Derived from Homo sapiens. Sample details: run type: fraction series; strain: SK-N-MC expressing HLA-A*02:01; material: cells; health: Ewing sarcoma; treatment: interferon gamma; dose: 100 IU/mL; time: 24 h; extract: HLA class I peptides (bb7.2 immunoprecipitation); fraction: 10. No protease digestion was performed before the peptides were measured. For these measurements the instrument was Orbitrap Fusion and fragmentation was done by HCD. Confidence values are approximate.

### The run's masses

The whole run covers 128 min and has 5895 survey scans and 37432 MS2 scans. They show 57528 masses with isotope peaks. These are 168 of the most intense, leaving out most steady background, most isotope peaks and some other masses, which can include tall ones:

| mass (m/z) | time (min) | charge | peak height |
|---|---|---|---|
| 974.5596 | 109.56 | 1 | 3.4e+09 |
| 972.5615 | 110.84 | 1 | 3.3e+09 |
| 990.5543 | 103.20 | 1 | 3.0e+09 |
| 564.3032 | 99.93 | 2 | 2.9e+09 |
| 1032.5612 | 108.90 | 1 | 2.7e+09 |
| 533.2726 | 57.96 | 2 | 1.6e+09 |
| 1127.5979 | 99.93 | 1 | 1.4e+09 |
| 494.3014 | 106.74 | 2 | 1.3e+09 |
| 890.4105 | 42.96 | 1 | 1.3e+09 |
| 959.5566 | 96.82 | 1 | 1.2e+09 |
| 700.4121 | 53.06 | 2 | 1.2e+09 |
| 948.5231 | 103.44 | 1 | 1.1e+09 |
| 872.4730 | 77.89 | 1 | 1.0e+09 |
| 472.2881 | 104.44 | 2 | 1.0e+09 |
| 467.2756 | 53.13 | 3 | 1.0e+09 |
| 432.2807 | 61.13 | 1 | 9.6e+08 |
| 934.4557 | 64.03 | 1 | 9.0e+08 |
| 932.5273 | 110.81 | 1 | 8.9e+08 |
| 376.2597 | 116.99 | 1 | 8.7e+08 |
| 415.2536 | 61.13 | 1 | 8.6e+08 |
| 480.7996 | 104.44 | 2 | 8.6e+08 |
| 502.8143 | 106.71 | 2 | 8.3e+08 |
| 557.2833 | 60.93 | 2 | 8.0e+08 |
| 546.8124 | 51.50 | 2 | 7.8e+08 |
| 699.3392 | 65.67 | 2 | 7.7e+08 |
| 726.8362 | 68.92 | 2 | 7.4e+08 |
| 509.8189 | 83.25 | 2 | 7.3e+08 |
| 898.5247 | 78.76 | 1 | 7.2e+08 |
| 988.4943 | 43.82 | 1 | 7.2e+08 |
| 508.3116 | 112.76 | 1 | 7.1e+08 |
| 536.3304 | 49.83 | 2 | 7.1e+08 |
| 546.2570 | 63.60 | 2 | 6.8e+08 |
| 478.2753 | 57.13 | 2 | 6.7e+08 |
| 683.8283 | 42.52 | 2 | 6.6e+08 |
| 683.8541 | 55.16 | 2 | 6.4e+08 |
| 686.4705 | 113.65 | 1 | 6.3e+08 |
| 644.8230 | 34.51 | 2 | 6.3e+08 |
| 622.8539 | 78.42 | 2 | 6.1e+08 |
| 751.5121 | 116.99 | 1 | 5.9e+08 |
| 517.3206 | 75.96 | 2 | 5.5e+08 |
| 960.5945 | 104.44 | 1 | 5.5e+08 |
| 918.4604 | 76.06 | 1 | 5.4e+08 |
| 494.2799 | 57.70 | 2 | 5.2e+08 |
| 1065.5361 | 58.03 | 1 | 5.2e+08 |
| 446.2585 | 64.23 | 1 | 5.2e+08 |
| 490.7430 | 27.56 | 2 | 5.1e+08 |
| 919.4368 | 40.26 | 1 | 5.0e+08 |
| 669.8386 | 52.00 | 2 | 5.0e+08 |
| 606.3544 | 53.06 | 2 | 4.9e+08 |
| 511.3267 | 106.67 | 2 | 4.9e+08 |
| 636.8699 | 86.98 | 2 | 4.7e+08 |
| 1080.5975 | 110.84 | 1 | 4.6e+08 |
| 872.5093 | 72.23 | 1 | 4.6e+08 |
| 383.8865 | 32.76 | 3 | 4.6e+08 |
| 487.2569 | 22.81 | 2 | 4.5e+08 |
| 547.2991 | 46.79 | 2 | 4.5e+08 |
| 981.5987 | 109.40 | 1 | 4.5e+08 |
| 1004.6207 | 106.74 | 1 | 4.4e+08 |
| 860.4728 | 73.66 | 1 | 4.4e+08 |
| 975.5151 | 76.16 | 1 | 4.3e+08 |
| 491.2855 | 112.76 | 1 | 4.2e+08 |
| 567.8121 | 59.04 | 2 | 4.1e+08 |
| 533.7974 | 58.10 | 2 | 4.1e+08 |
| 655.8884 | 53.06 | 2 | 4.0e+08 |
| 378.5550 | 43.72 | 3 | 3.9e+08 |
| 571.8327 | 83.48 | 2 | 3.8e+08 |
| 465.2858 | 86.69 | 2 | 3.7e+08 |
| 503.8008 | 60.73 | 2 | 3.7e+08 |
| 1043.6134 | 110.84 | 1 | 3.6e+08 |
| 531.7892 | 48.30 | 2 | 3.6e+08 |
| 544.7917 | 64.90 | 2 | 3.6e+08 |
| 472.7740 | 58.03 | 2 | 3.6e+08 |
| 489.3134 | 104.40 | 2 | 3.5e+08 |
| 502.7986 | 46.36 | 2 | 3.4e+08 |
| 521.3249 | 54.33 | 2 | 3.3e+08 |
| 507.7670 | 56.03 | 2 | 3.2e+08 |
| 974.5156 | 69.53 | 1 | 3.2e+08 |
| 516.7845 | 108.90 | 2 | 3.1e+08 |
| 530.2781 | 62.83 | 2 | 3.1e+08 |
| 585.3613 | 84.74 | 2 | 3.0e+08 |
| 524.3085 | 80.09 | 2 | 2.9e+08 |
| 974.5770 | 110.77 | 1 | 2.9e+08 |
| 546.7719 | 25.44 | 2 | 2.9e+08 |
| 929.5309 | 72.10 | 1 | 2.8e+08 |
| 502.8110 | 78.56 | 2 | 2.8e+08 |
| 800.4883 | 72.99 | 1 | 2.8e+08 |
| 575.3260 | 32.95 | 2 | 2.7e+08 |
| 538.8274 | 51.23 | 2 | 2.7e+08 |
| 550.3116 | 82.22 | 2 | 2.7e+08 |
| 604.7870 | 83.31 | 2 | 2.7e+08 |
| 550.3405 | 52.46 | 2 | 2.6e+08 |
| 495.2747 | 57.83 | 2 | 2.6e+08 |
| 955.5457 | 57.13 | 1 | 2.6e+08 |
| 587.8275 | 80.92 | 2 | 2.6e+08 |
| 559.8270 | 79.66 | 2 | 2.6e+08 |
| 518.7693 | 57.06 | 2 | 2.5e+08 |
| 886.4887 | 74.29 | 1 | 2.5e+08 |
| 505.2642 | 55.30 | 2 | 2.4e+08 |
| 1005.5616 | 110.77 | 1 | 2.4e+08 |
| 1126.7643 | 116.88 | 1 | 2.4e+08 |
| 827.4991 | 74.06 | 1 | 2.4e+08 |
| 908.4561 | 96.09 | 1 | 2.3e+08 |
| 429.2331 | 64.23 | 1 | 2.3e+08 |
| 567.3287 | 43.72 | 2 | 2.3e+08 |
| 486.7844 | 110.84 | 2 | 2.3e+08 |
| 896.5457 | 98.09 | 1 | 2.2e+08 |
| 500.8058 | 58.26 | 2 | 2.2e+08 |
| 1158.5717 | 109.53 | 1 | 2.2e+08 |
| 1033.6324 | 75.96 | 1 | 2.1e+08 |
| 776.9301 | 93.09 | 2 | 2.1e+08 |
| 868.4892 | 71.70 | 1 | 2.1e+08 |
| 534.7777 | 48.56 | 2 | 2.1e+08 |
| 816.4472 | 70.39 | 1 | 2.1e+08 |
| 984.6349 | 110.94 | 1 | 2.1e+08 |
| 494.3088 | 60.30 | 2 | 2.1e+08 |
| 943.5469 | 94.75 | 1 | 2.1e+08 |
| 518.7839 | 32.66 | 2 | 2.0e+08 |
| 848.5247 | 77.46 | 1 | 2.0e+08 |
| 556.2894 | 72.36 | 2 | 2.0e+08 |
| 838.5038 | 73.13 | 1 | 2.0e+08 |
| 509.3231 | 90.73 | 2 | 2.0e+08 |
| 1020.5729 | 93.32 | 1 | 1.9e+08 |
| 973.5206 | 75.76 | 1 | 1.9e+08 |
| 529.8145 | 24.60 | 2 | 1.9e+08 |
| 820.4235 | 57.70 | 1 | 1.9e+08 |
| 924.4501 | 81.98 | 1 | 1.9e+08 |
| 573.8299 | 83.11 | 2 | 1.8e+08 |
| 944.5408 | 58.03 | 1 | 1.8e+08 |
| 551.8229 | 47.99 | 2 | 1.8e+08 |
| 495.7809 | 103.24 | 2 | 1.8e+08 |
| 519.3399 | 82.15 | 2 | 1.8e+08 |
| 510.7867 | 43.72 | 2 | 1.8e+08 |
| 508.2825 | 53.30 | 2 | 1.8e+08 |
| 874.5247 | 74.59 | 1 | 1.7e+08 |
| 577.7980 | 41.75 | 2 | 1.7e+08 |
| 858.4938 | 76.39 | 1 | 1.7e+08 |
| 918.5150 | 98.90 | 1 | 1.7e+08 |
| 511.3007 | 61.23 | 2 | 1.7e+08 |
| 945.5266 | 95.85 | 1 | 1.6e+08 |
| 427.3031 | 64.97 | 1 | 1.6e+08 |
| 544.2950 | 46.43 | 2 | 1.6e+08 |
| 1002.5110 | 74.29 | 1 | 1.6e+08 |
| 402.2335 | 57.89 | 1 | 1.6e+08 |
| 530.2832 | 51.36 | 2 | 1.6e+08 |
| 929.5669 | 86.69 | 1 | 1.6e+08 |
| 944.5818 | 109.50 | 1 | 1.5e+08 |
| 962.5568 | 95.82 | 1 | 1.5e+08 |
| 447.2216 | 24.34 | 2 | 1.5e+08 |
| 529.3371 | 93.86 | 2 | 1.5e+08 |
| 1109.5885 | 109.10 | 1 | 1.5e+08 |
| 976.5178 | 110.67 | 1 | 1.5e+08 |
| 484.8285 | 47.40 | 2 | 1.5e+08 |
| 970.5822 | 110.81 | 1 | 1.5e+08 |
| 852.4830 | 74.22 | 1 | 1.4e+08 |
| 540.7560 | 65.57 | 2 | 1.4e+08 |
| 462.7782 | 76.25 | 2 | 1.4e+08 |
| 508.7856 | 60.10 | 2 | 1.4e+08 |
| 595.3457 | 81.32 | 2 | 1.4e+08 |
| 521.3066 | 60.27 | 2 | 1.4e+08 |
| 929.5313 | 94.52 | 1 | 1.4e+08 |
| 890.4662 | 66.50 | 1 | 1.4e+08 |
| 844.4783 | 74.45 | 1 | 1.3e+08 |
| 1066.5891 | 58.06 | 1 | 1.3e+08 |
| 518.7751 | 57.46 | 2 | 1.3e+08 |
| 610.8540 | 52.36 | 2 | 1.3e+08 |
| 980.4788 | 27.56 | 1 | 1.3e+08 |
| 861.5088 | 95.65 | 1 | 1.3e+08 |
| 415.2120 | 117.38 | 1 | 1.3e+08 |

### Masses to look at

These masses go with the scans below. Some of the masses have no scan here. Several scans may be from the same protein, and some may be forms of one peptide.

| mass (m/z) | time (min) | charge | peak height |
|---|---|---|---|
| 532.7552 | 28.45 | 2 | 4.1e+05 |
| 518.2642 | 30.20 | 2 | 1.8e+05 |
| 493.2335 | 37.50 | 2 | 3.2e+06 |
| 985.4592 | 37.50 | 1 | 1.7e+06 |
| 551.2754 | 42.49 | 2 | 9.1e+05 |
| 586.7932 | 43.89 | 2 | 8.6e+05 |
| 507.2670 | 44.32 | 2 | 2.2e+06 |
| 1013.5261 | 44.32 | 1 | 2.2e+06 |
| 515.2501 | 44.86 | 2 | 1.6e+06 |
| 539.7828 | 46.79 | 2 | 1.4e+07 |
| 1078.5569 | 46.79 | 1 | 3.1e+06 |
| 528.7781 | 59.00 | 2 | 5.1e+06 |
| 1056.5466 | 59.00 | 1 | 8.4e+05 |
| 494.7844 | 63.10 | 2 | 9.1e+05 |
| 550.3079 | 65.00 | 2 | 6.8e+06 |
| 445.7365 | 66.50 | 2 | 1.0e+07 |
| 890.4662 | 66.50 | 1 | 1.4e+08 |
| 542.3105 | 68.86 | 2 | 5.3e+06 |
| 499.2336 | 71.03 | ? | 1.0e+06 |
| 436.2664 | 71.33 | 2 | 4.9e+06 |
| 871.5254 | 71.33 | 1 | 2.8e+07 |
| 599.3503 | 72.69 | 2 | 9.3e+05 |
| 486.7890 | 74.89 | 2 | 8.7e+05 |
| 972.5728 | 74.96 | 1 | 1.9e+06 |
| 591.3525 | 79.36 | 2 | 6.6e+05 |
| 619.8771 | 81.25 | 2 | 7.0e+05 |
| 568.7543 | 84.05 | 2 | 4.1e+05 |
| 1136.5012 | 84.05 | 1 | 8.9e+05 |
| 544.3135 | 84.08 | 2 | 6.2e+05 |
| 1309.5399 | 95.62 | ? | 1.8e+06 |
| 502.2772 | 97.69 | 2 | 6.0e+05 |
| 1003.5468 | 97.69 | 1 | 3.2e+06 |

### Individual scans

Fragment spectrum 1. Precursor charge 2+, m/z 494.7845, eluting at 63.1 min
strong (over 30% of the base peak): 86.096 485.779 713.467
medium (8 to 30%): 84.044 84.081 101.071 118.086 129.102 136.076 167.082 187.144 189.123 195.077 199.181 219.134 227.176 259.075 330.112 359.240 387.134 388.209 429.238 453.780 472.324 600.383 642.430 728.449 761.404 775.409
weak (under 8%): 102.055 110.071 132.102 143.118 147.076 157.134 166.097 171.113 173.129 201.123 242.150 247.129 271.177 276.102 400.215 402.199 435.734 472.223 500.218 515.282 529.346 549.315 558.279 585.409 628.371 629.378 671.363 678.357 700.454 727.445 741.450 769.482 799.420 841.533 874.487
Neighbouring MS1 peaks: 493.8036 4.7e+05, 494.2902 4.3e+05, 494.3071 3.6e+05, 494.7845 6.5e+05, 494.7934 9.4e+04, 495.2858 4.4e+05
Labelled peaks: 86.096 immonium L/I; 485.779 parent-H2O++; 713.467 y7+; 472.324 y4+; 199.181 internal-LL-CO; 642.430 y6+; 359.240 y3+; 259.075 b2-NH3+; 227.176 internal-LL; 84.044 immonium Q-NH3; 387.134 b4-NH3+; 101.071 a1+; 330.112 b3-NH3+; 429.238 b8++; 500.218 b5-NH3+; 132.102 y1+; 585.409 y5+; 242.150 internal-AGL; 143.118 internal-GL-CO; 271.177 y2-NH3+; 171.113 internal-GL; 276.102 b2+
Possible sequences:
- QM(ox)AGLLARL: 99%
Source protein: Replication factor C subunit 2 (RFC2, P35250)

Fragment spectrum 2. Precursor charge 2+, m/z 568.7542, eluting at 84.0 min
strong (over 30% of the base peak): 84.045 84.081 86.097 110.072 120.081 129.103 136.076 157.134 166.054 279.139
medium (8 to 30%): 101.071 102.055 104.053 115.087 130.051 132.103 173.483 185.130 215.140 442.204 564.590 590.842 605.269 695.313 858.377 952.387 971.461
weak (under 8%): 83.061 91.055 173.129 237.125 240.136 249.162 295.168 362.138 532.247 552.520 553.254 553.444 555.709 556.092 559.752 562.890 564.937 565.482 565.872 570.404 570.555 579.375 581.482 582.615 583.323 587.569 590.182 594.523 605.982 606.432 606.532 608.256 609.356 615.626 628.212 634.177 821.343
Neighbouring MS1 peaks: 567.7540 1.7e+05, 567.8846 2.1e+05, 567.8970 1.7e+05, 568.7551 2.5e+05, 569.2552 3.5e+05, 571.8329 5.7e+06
Labelled peaks: 86.097 immonium L/I; 136.076 immonium Y; 166.054 y1+; 279.139 y2+; 157.134 a2+; 442.204 y3+; 185.130 b2+; 102.055 y1-CH4SO+; 104.053 immonium M; 952.387 y7+; 971.461 b8+; 605.269 y4+; 858.377 b7+; 695.313 b6+; 215.140 y2-CH4SO+; 559.752 parent-H2O++; 532.247 b5+; 821.343 y6+
Possible sequences:
- ALMDTYYLM(ox): 99%
Source protein: Replication factor C subunit 1 (RFC1, P35251)

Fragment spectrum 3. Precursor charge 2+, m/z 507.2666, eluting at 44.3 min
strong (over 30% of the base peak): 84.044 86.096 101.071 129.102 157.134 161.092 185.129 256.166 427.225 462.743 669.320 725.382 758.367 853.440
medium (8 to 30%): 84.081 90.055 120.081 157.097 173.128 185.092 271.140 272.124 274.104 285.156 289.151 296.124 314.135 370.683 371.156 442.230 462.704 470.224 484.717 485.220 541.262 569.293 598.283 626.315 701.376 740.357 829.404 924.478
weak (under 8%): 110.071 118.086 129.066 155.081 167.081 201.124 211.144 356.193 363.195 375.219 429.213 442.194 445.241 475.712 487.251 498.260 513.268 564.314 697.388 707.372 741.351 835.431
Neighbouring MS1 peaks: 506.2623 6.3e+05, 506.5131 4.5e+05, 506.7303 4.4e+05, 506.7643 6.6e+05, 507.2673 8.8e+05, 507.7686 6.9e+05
Labelled peaks: 185.129 b2+; 161.092 y2+; 853.440 b9+; 157.134 a2+; 758.367 y8+; 86.096 immonium L/I; 256.166 b3+; 725.382 b8+; 129.102 internal-GV-CO; 84.044 immonium E-H2O; 101.071 immonium Q; 90.055 y1+; 371.156 internal-PSEG; 598.283 internal-PSEGVQ; 289.151 y3+; 470.224 internal-PSEGV; 626.315 b7+; 740.357 y8-H2O+; 271.140 y3-H2O+; 314.135 internal-PSE; 296.124 internal-PSE-H2O; 157.097 internal-GV; 185.092 internal-PS; 829.404 y9+; 569.293 b6+; 924.478 b10+; 274.104 internal-SEG; 272.124 y3-NH3+; 285.156 internal-GVQ; 167.081 internal-PS-H2O; 835.431 b9-H2O+; 445.241 y5+; 707.372 b8-H2O+; 498.260 parent-H2O++; 697.388 a8+; 356.193 internal-GVQA
Possible sequences:
- ALAPSEGVQAA: 99%
Source protein: Homeobox protein MSX-1 (MSX1, P28360)

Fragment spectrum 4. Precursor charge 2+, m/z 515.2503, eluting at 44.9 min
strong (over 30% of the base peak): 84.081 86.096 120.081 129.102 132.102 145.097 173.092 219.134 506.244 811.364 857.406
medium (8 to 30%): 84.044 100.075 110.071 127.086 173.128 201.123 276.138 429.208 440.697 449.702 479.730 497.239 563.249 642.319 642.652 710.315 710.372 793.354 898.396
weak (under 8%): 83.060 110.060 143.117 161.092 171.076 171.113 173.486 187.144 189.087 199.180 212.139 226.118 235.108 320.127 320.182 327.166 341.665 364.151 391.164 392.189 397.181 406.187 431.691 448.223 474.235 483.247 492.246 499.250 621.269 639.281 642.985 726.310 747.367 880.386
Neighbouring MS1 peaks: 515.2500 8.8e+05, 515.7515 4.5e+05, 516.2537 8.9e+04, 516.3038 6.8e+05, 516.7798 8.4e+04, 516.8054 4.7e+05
Labelled peaks: 86.096 immonium L/I; 219.134 y2+; 132.102 y1+; 506.244 parent-H2O++; 84.081 immonium K-NH3; 811.364 b7+; 857.406 y7+; 173.092 b2+; 120.081 immonium F; 145.097 a2+; 898.396 b8+; 440.697 b8-H2O++; 449.702 b8++; 479.730 y8++; 710.372 y6+; 710.315 b6+; 201.123 y2-H2O+; 793.354 b7-H2O+; 563.249 b5+; 429.208 y7++; 276.138 internal-M(ox)K; 189.087 internal-TS; 492.246 internal-KDFT; 880.386 b8-H2O+; 320.182 y3+; 747.367 b7-CH4SO+; 171.076 internal-TS-H2O; 406.187 b7++; 397.181 b7-H2O++; 391.164 internal-M(ox)KD; 161.092 internal-TS-CO; 448.223 b4+; 483.247 parent-CH4SO++; 320.127 b3+; 499.250 b5-CH4SO+; 364.151 internal-DFT
Possible sequences:
- ATM(ox)KDFTSL: 99%
Source protein: Cyclin-F (CCNF, P41002)

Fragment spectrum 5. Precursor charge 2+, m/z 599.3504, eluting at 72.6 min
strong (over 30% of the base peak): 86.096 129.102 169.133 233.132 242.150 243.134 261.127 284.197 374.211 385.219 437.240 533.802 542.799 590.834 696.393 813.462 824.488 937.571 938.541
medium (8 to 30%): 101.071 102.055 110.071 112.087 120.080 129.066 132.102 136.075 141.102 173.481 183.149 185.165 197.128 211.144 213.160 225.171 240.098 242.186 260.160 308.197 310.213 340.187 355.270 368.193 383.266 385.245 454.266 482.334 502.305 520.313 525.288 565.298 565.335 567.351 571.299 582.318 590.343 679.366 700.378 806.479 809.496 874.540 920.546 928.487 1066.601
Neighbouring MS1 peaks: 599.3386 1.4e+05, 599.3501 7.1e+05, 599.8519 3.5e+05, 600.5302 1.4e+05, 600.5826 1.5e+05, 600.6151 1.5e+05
Labelled peaks: 696.393 y6+; 533.802 b9++; 233.132 a2+; 374.211 b3+; 938.541 b8+; 86.096 immonium L/I; 261.127 b2+; 590.834 parent-NH3++; 242.150 y2-H2O+; 243.134 y2-NH3+; 937.571 y8+; 437.240 internal-PPLE; 824.488 y7+; 260.160 y2+; 197.128 b2-CH4SO+; 502.305 b4+; 809.496 b7+; 183.149 internal-PL-CO; 101.071 immonium Q; 132.102 y1+; 679.366 y6-NH3+; 565.298 internal-PPLEQ; 310.213 b3-CH4SO+; 567.351 parent-CH4SO++; 211.144 internal-PL; 308.197 internal-PPL; 102.055 immonium E; 340.187 internal-PLE; 590.343 parent-H2O++; 242.186 internal-LK; 582.318 y5-NH3+; 874.540 b8-CH4SO+; 355.270 internal-LLK; 525.288 b9-NH3++; 806.479 y7-H2O+; 1066.601 b9+
Possible sequences:
- M(ox)LLKPPLEQL: 99%
Source protein: EKC/KEOPS complex subunit TP53RK (TP53RK, Q96S44)
Likely co-fragmented peptide: RLDWPIERL, 2+, precursor 599.34. Ions: 385.219 b3+; 571.299 b4+; 813.462 y6+; 928.487 y7+

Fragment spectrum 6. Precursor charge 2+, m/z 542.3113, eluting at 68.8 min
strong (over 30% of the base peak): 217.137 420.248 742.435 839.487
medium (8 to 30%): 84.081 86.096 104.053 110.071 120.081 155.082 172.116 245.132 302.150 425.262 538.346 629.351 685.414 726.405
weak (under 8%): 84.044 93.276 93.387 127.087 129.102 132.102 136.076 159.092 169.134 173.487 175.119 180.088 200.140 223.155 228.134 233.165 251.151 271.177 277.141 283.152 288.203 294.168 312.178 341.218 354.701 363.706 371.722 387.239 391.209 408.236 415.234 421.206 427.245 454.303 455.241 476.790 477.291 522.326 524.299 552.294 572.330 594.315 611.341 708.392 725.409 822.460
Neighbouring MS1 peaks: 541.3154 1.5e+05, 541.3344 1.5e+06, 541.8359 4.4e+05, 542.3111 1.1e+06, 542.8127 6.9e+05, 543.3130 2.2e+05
Labelled peaks: 420.248 y7++; 839.487 y7+; 217.137 a2+; 742.435 y6+; 86.096 immonium L/I; 155.082 internal-PG; 425.262 y3+; 110.071 immonium H; 538.346 y4+; 104.053 immonium M; 685.414 y5+; 245.132 b2+; 120.081 immonium F; 302.150 internal-PGF; 408.236 y3-NH3+; 288.203 y2+; 127.087 internal-PG-CO; 371.722 y6++; 251.151 internal-LH; 223.155 internal-LH-CO; 132.102 y1+; 271.177 y2-NH3+; 822.460 y7-NH3+; 415.234 internal-LPGF; 725.409 y6-NH3+; 294.168 internal-HR; 708.392 internal-PGFLHR; 552.294 internal-PGFLH; 477.291 y8++ 13C; 476.790 y8++; 455.241 internal-GFLH
Possible sequences:
- MLPGFLHRL: 99%
Source protein: Actin-related protein 10 (ACTR10, Q9NZ32)

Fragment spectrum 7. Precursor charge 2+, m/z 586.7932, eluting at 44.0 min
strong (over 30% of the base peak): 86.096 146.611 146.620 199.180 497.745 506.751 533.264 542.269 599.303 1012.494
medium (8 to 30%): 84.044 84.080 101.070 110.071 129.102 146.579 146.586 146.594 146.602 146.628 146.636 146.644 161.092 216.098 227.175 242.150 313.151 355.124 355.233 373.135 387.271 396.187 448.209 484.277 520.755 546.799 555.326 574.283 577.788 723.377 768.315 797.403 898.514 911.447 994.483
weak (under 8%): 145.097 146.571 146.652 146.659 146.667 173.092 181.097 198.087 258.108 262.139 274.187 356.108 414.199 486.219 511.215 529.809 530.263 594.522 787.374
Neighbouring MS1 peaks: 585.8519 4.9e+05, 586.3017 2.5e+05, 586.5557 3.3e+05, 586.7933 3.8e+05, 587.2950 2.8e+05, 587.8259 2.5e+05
Labelled peaks: 86.096 immonium L/I; 199.180 a2+; 599.303 b5+; 1012.494 b9+; 574.283 y6+; 577.788 parent-H2O++; 161.092 y2+; 911.447 b8+; 227.175 b2+; 994.483 b9-H2O+; 373.135 internal-QED; 355.233 b3+; 797.403 b7+; 313.151 internal-PTN; 484.277 b4+; 84.044 immonium E-H2O; 355.124 internal-QED-H2O; 101.070 immonium Q; 486.219 internal-LQED; 414.199 internal-PTNT; 262.139 y3+
Possible sequences:
- ILQEDPTNTAA: 99%
Source protein: ER membrane protein complex subunit 2 (EMC2, Q15006)

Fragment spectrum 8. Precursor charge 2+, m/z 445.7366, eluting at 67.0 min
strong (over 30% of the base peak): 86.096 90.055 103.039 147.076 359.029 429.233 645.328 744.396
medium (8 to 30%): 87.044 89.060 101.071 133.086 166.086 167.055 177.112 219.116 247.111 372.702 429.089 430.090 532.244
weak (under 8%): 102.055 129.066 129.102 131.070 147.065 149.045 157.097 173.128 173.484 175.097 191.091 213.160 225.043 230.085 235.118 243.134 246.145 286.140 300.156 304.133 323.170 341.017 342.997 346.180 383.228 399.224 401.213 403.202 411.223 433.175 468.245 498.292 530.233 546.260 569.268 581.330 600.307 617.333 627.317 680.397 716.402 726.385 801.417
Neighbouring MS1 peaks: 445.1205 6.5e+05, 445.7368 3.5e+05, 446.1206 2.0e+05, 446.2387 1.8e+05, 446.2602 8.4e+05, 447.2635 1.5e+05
Labelled peaks: 147.076 y2+; 90.055 y1+; 645.328 b6+; 744.396 b7+; 86.096 immonium L/I; 247.111 b2+; 532.244 b5+; 219.116 a2+; 581.330 b6-CH4SO+; 680.397 b7-CH4SO+; 433.175 internal-M(ox)VGE; 399.224 internal-VGEL; 617.333 a6+; 627.317 b6-H2O+; 246.145 y3+; 346.180 b3+; 157.097 internal-VG; 286.140 internal-VGE; 716.402 a7+; 300.156 internal-GEL; 801.417 b8+; 129.066 y2-H2O+; 304.133 internal-M(ox)VG; 129.102 internal-VG-CO; 726.385 b7-H2O+; 403.202 b4+; 468.245 b5-CH4SO+; 213.160 internal-LV; 243.134 internal-EL; 102.055 immonium E
Possible sequences:
- VM(ox)VGELVGA: 99%
Source protein: Nucleolar protein 58 (NOP58, Q9Y2X3)

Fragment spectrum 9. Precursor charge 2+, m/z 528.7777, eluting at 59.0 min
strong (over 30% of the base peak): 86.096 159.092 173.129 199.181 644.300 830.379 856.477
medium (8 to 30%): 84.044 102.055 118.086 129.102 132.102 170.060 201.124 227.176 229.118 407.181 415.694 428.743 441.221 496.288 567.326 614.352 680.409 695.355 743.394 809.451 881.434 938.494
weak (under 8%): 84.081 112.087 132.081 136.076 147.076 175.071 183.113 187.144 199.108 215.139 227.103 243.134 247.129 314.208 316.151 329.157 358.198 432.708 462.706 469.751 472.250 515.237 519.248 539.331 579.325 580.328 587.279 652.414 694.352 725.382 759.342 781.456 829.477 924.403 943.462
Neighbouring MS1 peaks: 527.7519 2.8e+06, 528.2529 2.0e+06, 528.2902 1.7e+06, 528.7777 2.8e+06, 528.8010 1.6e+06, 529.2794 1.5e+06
Labelled peaks: 830.379 y7+; 86.096 immonium L/I; 644.300 y6+; 159.092 immonium W; 199.181 a2+; 227.176 b2+; 415.694 y7++; 102.055 immonium E; 407.181 y7-NH3++; 84.044 immonium E-H2O; 227.103 internal-PE; 316.151 y3+; 472.250 y4+; 943.462 y8+; 587.279 y5+; 515.237 internal-WGDR; 329.157 internal-GDR; 112.087 immonium R-NH3; 199.108 internal-PE-CO
Possible sequences:
- LLWGDRPEA: 99%
Source protein: Ribonuclease P protein subunit p21 (RPP21, Q9H633)
Likely co-fragmented peptide: RLPEAIEEV, 2+, precursor 528.29. Ions: 118.086 y1+; 247.129 y2+; 496.288 b4+; 567.326 b5+; 680.409 b6+; 809.451 b7+; 938.494 b8+

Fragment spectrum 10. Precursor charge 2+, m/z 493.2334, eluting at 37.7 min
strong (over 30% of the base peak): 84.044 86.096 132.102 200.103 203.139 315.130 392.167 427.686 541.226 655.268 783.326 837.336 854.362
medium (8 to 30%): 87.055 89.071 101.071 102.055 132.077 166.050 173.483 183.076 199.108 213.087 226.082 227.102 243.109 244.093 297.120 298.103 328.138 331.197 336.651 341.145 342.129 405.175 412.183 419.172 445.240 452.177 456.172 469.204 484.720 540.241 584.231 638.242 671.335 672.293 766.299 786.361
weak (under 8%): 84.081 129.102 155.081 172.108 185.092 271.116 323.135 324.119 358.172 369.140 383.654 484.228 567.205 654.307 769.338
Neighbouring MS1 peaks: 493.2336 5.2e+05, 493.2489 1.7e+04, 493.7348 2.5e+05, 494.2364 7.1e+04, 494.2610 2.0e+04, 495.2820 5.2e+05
Labelled peaks: 783.326 b7+; 132.102 y1+; 86.096 immonium L/I; 854.362 b8+; 315.130 b3+; 203.139 y2+; 655.268 b6+; 541.226 b5+; 84.044 immonium E-H2O; 200.103 b2+; 837.336 b8-NH3+; 671.335 y6+; 766.299 b7-NH3+; 183.076 b2-NH3+; 341.145 internal-QDP; 227.102 internal-PE; 101.071 immonium Q; 102.055 immonium E; 484.720 parent-NH3++; 243.109 internal-NQ; 445.240 y4+; 87.055 immonium N; 412.183 b4+; 342.129 internal-DPE; 469.204 internal-PENQ; 244.093 internal-QD; 331.197 y3+; 540.241 internal-PENQA; 456.172 internal-DPEN; 638.242 b6-NH3+; 213.087 internal-DP; 298.103 b3-NH3+; 786.361 y7+; 199.108 internal-PE-CO; 297.120 b3-H2O+; 484.228 parent-H2O++; 185.092 internal-DP-CO; 654.307 y6-NH3+; 769.338 y7-NH3+; 324.119 internal-DPE-H2O; 172.108 a2+
Possible sequences:
- AQDPENQAL: 99%
Source protein: Ribonuclease P protein subunit p21 (RPP21, Q9H633)

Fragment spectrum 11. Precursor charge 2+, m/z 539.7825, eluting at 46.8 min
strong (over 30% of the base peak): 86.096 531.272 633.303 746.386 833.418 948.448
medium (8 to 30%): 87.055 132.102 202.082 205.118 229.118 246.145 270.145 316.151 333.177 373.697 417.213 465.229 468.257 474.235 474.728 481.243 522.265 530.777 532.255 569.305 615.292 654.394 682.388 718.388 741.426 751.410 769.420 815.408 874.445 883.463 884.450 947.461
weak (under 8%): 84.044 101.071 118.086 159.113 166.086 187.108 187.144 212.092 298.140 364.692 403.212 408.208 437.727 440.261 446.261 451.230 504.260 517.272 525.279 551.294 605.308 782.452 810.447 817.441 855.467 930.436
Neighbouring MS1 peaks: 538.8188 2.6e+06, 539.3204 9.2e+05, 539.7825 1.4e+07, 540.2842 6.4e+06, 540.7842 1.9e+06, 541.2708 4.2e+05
Labelled peaks: 86.096 immonium L/I; 633.303 b5+; 746.386 b6+; 833.418 b7+; 531.272 parent-NH3++; 530.777 parent-H2O++; 947.461 b8+; 246.145 y2+; 569.305 b5-CH4SO+; 532.255 b4+; 815.408 b7-H2O+; 465.229 b8-H2O++; 87.055 immonium N; 615.292 b5-H2O+; 333.177 y3+; 682.388 b6-CH4SO+; 202.082 internal-SN; 132.102 y1+; 373.697 b6++; 718.388 a6+; 468.257 b4-CH4SO+; 229.118 y2-NH3+; 769.420 b7-CH4SO+; 316.151 y3-NH3+; 417.213 b7++; 883.463 b8-CH4SO+; 474.235 b8++; 403.212 b3+; 364.692 b6-H2O++; 605.308 a5+; 504.260 a4+; 84.044 immonium E-H2O; 408.208 b7-H2O++; 930.436 b8-NH3+; 446.261 y4+
Possible sequences:
- RM(ox)VETLSNL: 99%
Source protein: DNA ligase 1 (LIG1, P18858)

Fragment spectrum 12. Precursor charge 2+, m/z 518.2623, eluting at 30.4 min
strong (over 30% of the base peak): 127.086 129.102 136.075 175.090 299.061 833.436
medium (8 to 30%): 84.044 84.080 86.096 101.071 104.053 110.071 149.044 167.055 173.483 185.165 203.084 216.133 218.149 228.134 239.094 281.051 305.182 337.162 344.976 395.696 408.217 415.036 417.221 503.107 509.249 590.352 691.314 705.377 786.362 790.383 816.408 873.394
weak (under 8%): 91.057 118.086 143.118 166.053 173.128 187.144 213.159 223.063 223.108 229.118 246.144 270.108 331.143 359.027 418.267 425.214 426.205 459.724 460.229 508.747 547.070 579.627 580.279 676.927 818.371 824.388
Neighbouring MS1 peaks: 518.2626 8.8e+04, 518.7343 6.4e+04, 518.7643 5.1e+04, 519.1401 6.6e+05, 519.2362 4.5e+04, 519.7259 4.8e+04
Labelled peaks: 833.436 y8+; 175.090 a2+; 86.096 immonium L/I; 705.377 y7+; 84.080 immonium K-NH3; 101.071 immonium Q; 203.084 b2+; 84.044 immonium Q-NH3; 417.221 y8++; 218.149 y2+; 305.182 y3+; 408.217 y8-H2O++; 104.053 immonium M; 816.408 y8-NH3+; 590.352 y6+; 418.267 y4+; 331.143 b3+; 818.371 b8+
Possible sequences:
- AMQDATLSKA: 95%
Source protein: Superkiller complex protein 3 (SKIC3, Q6PGP7)

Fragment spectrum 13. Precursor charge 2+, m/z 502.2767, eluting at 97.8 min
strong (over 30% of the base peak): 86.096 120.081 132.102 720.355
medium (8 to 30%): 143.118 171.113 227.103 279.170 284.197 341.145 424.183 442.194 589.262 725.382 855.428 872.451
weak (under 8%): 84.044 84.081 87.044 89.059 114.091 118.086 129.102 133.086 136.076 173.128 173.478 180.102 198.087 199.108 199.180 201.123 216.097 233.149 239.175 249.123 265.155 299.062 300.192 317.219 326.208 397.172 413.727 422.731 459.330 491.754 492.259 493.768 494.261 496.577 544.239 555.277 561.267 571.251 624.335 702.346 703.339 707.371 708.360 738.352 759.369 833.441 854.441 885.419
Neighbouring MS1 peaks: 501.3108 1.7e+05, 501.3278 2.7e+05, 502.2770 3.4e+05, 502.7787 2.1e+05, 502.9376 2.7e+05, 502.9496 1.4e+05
Labelled peaks: 86.096 immonium L/I; 120.081 immonium F; 720.355 y6+; 132.102 y1+; 143.118 a2+; 284.197 b3+; 171.113 b2+; 872.451 b8+; 341.145 internal-PEN; 725.382 b7+; 227.103 internal-PE; 442.194 internal-PENT; 279.170 y2+; 855.428 b8-NH3+; 589.262 internal-PENTF; 199.108 internal-PE-CO; 702.346 y6-H2O+; 833.441 y7+; 707.371 b7-H2O+; 854.441 b8-H2O+; 708.360 b7-NH3+; 84.044 immonium E-H2O; 494.261 y4+; 114.091 y1-H2O+; 216.097 internal-NT; 624.335 b6+; 249.123 internal-TF; 493.768 parent-NH3++; 198.087 internal-NT-H2O
Possible sequences:
- GLLPENTFI: 99%
Source protein: Glucose-6-phosphate 1-dehydrogenase (G6PD, P11413)

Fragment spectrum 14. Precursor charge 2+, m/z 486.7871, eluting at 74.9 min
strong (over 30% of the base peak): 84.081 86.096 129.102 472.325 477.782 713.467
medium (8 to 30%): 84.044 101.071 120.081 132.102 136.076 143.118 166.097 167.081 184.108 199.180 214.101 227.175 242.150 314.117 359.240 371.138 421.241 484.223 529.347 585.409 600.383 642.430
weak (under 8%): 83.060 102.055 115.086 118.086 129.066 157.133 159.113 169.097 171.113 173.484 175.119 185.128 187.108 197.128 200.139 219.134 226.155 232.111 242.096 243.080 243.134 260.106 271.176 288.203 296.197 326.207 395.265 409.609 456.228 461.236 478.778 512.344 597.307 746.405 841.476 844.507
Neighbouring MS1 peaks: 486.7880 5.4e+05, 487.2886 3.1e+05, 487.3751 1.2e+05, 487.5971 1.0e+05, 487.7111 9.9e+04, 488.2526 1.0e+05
Relative to scan 1, this peptide measures about 15.99 Da lighter. The peaks in common include that scan's y1+, y3+, y4+, y5+, y6+ and y7+. Moved by the same mass, divided by the ion's charge: that scan's b2+ to 260.106, b8++ to 421.241.
Labelled peaks: 477.782 parent-H2O++; 86.096 immonium L/I; 713.467 y7+; 472.325 y4+; 642.430 y6+; 359.240 y3+; 132.102 y1+; 199.180 internal-LL-CO; 84.044 immonium Q-NH3; 227.175 internal-LL; 484.223 b5-NH3+; 371.138 b4-NH3+; 421.241 b8++; 101.071 a1+; 314.117 b3-NH3+; 242.150 internal-AGL; 585.409 y5+; 143.118 internal-GL-CO; 242.096 b2-H2O+; 260.106 b2+; 232.111 a2+; 844.507 y8+; 841.476 b8+; 597.307 b6-NH3+; 288.203 y2+; 185.128 internal-LA; 171.113 internal-GL; 129.066 internal-AG; 271.176 y2-NH3+; 157.133 internal-LA-CO; 243.080 b2-NH3+
Possible sequences:
- QMAGLLARL: 99%
Source protein: Replication factor C subunit 2 (RFC2, P35250)

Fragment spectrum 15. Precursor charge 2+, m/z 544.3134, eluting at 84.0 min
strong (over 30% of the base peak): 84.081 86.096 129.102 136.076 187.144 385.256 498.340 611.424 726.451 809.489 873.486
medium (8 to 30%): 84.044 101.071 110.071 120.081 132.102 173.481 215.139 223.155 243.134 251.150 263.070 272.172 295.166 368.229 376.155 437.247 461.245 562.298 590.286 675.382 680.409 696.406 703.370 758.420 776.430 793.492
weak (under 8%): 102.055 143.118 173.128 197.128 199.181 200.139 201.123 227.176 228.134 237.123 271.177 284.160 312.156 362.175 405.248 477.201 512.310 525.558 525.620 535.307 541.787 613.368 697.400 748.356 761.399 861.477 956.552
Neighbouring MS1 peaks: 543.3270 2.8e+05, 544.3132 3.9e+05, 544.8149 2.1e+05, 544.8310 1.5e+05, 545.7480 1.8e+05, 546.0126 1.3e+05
Labelled peaks: 86.096 immonium L/I; 187.144 a2+; 498.340 y4+; 385.256 y3+; 873.486 y7+; 726.451 y6+; 611.424 y5+; 809.489 y7-CH4SO+; 437.247 y7++; 215.139 b2+; 132.102 y1+; 368.229 y3-NH3+; 263.070 internal-M(ox)D; 590.286 b5+; 703.370 b6+; 376.155 internal-LM(ox)D; 405.248 y7-CH4SO++; 227.176 internal-IL; 477.201 b4+; 197.128 b2-H2O+; 199.181 internal-IL-CO; 512.310 parent-CH4SO++; 535.307 parent-H2O++; 271.177 y2-NH3+; 362.175 b3+
Possible sequences:
- TLM(ox)DILPRI: 99%
Source protein: WD repeat-containing protein 81 (WDR81, Q562E7)

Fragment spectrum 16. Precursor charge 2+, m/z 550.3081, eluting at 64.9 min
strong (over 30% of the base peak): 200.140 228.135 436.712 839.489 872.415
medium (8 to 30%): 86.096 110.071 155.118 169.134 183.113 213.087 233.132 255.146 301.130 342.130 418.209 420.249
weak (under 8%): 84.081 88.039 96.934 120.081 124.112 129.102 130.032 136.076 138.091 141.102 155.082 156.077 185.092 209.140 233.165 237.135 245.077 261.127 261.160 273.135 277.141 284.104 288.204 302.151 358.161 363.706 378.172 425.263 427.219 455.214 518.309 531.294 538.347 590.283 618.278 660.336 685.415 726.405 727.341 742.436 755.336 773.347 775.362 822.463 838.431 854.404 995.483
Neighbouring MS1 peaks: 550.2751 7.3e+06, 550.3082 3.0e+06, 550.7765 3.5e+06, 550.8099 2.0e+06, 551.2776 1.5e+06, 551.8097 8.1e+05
Relative to scan 6, this peptide measures about 15.99 Da heavier. Recurring here: scan 6's y2+, y3+, y4+, y5+, y6+, y7+ and y7++. Moved by the same mass: scan 6's b2+ to 261.127.
Labelled peaks: 839.489 y7+; 86.096 immonium L/I; 233.132 a2+; 110.071 immonium H; 420.249 y7++; 120.081 immonium F; 742.436 y6+; 261.127 b2+; 425.263 y3+; 538.347 y4+; 302.151 internal-PGF; 685.415 y5+; 518.309 parent-CH4SO++; 261.160 y4-NH3++; 822.463 y7-NH3+; 288.204 y2+
Possible sequences:
- M(ox)LPGFLHRL: 99%
Source protein: Actin-related protein 10 (ACTR10, Q9NZ32)
Likely co-fragmented peptide: NLPDEIYHV, 2+, precursor 550.28. Ions: 228.135 b2+; 255.146 y2+; 418.209 y3+; 531.294 y4+; 660.336 y5+; 775.362 y6+; 872.415 y7+

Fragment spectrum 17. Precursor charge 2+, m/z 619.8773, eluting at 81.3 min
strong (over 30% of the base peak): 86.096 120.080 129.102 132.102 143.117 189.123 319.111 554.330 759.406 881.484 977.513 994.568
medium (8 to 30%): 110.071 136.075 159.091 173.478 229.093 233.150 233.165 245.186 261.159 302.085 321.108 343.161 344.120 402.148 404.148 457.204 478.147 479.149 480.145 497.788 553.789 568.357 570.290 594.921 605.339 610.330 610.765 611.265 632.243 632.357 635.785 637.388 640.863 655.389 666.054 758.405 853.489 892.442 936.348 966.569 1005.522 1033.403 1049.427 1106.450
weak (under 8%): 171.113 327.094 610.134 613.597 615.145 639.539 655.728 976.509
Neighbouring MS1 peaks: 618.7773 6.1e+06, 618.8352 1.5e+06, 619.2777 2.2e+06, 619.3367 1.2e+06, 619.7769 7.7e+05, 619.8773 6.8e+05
Labelled peaks: 86.096 immonium L/I; 994.568 b9+; 881.484 b8+; 554.330 b10++; 132.102 y1+; 655.389 b6+; 853.489 a8+; 497.788 b9++; 245.186 y2+; 568.357 b5+; 966.569 a9+
Possible sequences:
- RLAQVSPELLL: 95%
Source protein: Exportin-T (XPOT, O43592)

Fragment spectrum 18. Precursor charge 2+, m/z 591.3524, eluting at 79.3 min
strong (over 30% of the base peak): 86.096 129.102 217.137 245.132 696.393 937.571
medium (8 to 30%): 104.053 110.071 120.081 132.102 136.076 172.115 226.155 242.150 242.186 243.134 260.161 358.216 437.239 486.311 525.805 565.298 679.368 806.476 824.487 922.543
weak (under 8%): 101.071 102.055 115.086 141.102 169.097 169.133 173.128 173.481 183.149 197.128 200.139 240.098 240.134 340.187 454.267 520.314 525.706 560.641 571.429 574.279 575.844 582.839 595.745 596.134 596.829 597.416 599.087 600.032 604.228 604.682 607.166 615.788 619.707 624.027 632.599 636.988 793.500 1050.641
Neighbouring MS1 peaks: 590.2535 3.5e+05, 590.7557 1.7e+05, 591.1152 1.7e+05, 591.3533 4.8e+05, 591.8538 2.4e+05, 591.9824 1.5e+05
Relative to scan 5, the neutral mass is about 16.00 Da lighter. The peaks in common include that scan's y1+, y2+, y6+, y7+ and y8+. Shifted by that mass: that scan's b2+ to 245.132, b3+ to 358.216, b4+ to 486.311, b7+ to 793.500, b8+ to 922.543.
Labelled peaks: 696.393 y6+; 217.137 a2+; 937.571 y8+; 245.132 b2+; 86.096 immonium L/I; 922.543 b8+; 525.805 b9++; 437.239 internal-PPLE; 824.487 y7+; 242.150 y2-H2O+; 243.134 y2-NH3+; 226.155 internal-KP; 358.216 b3+; 679.368 y6-NH3+; 104.053 immonium M; 486.311 b4+; 260.161 y2+; 565.298 internal-PPLEQ; 806.476 y7-H2O+; 242.186 internal-LK; 132.102 y1+; 582.839 parent-NH3++; 102.055 immonium E; 101.071 immonium Q; 793.500 b7+; 340.187 internal-PLE
Possible sequences:
- MLLKPPLEQL: 99%
Source protein: EKC/KEOPS complex subunit TP53RK (TP53RK, Q96S44)

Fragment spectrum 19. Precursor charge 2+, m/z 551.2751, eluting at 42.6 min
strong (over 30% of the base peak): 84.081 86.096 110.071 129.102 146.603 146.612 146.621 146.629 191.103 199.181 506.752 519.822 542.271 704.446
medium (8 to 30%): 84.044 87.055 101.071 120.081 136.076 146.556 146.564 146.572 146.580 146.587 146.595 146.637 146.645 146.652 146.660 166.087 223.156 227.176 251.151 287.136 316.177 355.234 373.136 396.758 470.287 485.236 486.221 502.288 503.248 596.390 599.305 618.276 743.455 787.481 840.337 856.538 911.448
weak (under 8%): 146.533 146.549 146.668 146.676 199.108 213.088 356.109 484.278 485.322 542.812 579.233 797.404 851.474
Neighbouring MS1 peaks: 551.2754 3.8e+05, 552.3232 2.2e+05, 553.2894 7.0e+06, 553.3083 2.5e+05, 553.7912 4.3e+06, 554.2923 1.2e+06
Relative to scan 7, the neutral mass is about 71.04 Da lighter. The peaks in common include that scan's b2+, b3+, b4+, b5+, b7+ and b8+. Shifted by that mass: that scan's y3+ to 191.103 (y2+ here), y6+ to 503.248 (y5+ here).
Labelled peaks: 86.096 immonium L/I; 542.271 parent-H2O++; 191.103 y2+; 199.181 a2+; 599.305 b5+; 911.448 b8+; 503.248 y5+; 227.176 b2+; 101.071 immonium Q; 84.044 immonium E-H2O; 486.221 y5-NH3+; 87.055 immonium N; 373.136 internal-QED; 618.276 y6+; 287.136 y3-H2O+; 355.234 b3+; 485.236 y5-H2O+; 484.278 b4+; 797.404 b7+
Possible sequences:
- ILQEDPTNTA: 99%
Source protein: ER membrane protein complex subunit 2 (EMC2, Q15006)

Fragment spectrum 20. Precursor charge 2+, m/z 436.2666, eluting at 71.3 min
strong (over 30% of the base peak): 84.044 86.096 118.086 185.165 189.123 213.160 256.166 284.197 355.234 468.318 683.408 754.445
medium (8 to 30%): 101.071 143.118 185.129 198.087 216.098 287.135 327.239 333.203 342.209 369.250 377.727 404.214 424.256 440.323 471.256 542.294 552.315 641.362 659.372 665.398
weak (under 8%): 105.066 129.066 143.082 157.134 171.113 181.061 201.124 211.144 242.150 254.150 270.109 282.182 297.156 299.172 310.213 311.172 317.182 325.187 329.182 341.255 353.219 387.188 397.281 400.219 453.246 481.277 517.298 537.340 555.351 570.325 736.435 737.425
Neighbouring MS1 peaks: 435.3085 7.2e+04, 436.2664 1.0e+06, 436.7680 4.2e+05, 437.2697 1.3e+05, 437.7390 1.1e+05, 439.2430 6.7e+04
Labelled peaks: 118.086 y1+; 86.096 immonium L/I; 185.165 a2+; 213.160 b2+; 189.123 y2+; 754.445 b8+; 284.197 b3+; 355.234 b4+; 84.044 immonium Q-NH3; 683.408 b7+; 468.318 b5+; 256.166 internal-LAA; 216.098 internal-SQ; 404.214 y4+; 101.071 immonium Q; 185.129 internal-LA; 659.372 y7+; 287.135 internal-SQA; 369.250 internal-LAAL; 440.323 a5+; 327.239 a4+; 198.087 internal-SQ-H2O; 665.398 b7-H2O+; 641.362 y7-H2O+; 537.340 b6-H2O+; 143.082 internal-AA; 157.134 internal-LA-CO; 400.219 internal-ALSQ; 387.188 y4-NH3+; 299.172 y3-H2O+; 737.425 b8-NH3+; 736.435 b8-H2O+; 570.325 y6-H2O+; 201.124 internal-LS; 311.172 internal-LSQ-H2O; 555.351 b6+; 317.182 y3+; 171.113 y2-H2O+; 329.182 internal-LSQ; 517.298 y5+
Possible sequences:
- VLAALSQAV: 99%
Source protein: DNA ligase 1 (LIG1, P18858)

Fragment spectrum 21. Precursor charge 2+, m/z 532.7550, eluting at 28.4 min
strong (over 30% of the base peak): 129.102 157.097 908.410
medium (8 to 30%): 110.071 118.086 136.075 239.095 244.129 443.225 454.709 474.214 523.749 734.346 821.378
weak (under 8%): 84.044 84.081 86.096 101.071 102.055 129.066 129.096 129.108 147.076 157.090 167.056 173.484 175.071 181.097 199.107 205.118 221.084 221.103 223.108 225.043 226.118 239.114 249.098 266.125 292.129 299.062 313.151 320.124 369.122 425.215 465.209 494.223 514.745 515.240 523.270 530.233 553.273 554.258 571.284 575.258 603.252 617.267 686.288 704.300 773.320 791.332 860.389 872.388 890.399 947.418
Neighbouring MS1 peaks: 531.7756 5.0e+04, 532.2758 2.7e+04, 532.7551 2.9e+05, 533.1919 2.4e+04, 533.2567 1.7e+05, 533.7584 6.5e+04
Labelled peaks: 129.102 a2+; 908.410 y8+; 157.097 b2+; 454.709 y8++; 110.071 immonium H; 821.378 y7+; 136.075 immonium Y; 523.749 parent-H2O++; 443.225 y4+; 734.346 y6+; 118.086 y1+; 244.129 b3+; 474.214 b9++; 571.284 y5+; 890.399 y8-H2O+; 239.114 internal-HT; 947.418 b9+; 425.215 y4-H2O+; 147.076 internal-SS-CO; 205.118 y2+; 84.044 immonium Q-NH3; 101.071 immonium Q; 221.103 internal-HT-H2O; 465.209 b9-H2O++; 292.129 internal-YQ; 226.118 b3-H2O+; 553.273 y5-H2O+; 554.258 y5-NH3+; 860.389 b8+; 266.125 internal-QH; 494.223 b5+; 313.151 b4-H2O+; 175.071 internal-SS; 530.233 internal-YQHT
Possible sequences:
- GVSSYQHTSV: 99%
Source protein: Exportin-T (XPOT, O43592)

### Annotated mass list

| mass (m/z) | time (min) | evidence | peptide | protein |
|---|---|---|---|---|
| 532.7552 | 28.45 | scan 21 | GVSSYQHTSV | XPOT |
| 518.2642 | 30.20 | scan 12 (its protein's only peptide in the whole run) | AMQDATLSKA | SKIC3 (rests on one peptide) |
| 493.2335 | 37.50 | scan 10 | AQDPENQAL | RPP21 |
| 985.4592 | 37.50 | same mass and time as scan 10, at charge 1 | AQDPENQAL | RPP21 |
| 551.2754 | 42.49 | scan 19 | ILQEDPTNTA | EMC2 |
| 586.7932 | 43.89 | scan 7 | ILQEDPTNTAA | EMC2 |
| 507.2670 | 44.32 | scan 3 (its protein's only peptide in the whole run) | ALAPSEGVQAA | MSX1 (rests on one peptide) |
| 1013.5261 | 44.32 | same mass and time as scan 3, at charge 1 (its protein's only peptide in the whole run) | ALAPSEGVQAA | MSX1 (rests on one peptide) |
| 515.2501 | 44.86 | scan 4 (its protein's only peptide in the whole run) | ATM(ox)KDFTSL | CCNF (rests on one peptide) |
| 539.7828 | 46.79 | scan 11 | RM(ox)VETLSNL | LIG1 |
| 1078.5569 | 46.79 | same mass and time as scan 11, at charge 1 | RM(ox)VETLSNL | LIG1 |
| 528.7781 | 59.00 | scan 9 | LLWGDRPEA | RPP21 |
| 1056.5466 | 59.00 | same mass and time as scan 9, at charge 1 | LLWGDRPEA | RPP21 |
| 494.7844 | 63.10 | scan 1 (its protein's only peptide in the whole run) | QM(ox)AGLLARL | RFC2 (rests on one peptide) |
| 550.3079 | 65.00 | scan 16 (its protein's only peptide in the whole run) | M(ox)LPGFLHRL | ACTR10 (rests on one peptide) |
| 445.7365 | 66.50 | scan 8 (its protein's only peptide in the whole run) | VM(ox)VGELVGA | NOP58 (rests on one peptide) |
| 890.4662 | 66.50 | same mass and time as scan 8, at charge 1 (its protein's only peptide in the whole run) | VM(ox)VGELVGA | NOP58 (rests on one peptide) |
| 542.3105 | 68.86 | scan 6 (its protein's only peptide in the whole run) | MLPGFLHRL | ACTR10 (rests on one peptide) |
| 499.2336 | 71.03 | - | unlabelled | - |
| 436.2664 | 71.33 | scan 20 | VLAALSQAV | LIG1 |
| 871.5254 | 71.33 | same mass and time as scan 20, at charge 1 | VLAALSQAV | LIG1 |
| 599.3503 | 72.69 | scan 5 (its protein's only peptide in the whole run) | M(ox)LLKPPLEQL | TP53RK (rests on one peptide) |
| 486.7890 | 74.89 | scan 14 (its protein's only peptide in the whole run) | QMAGLLARL | RFC2 (rests on one peptide) |
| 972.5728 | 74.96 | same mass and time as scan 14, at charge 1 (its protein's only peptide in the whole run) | QMAGLLARL | RFC2 (rests on one peptide) |
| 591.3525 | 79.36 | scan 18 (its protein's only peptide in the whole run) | MLLKPPLEQL | TP53RK (rests on one peptide) |
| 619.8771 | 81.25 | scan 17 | RLAQVSPELLL | XPOT |
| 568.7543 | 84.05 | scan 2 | ALMDTYYLM(ox) | RFC1 |
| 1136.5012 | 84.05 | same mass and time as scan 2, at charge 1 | ALMDTYYLM(ox) | RFC1 |
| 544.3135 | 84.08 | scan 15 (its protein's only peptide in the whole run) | TLM(ox)DILPRI | WDR81 (rests on one peptide) |
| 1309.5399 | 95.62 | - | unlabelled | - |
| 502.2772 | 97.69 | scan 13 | GLLPENTFI | G6PD |
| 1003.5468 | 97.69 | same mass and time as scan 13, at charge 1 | GLLPENTFI | G6PD |

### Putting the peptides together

- Scans 7 and 19: 2 peptides of ER membrane protein complex subunit 2 (EMC2, Q15006). These scans cover residues 113-123 of its 297 residues.
- Scans 9 and 10: 2 peptides of Ribonuclease P protein subunit p21 (RPP21, Q9H633). These scans cover residues 26-34 and 108-116 of its 154 residues.
- Scans 11 and 20: 2 peptides of DNA ligase 1 (LIG1, P18858). These scans cover residues 307-315 and 459-467 of its 919 residues.
- Scans 17 and 21: 2 peptides of Exportin-T (XPOT, O43592). These scans cover residues 414-424 and 489-498 of its 962 residues.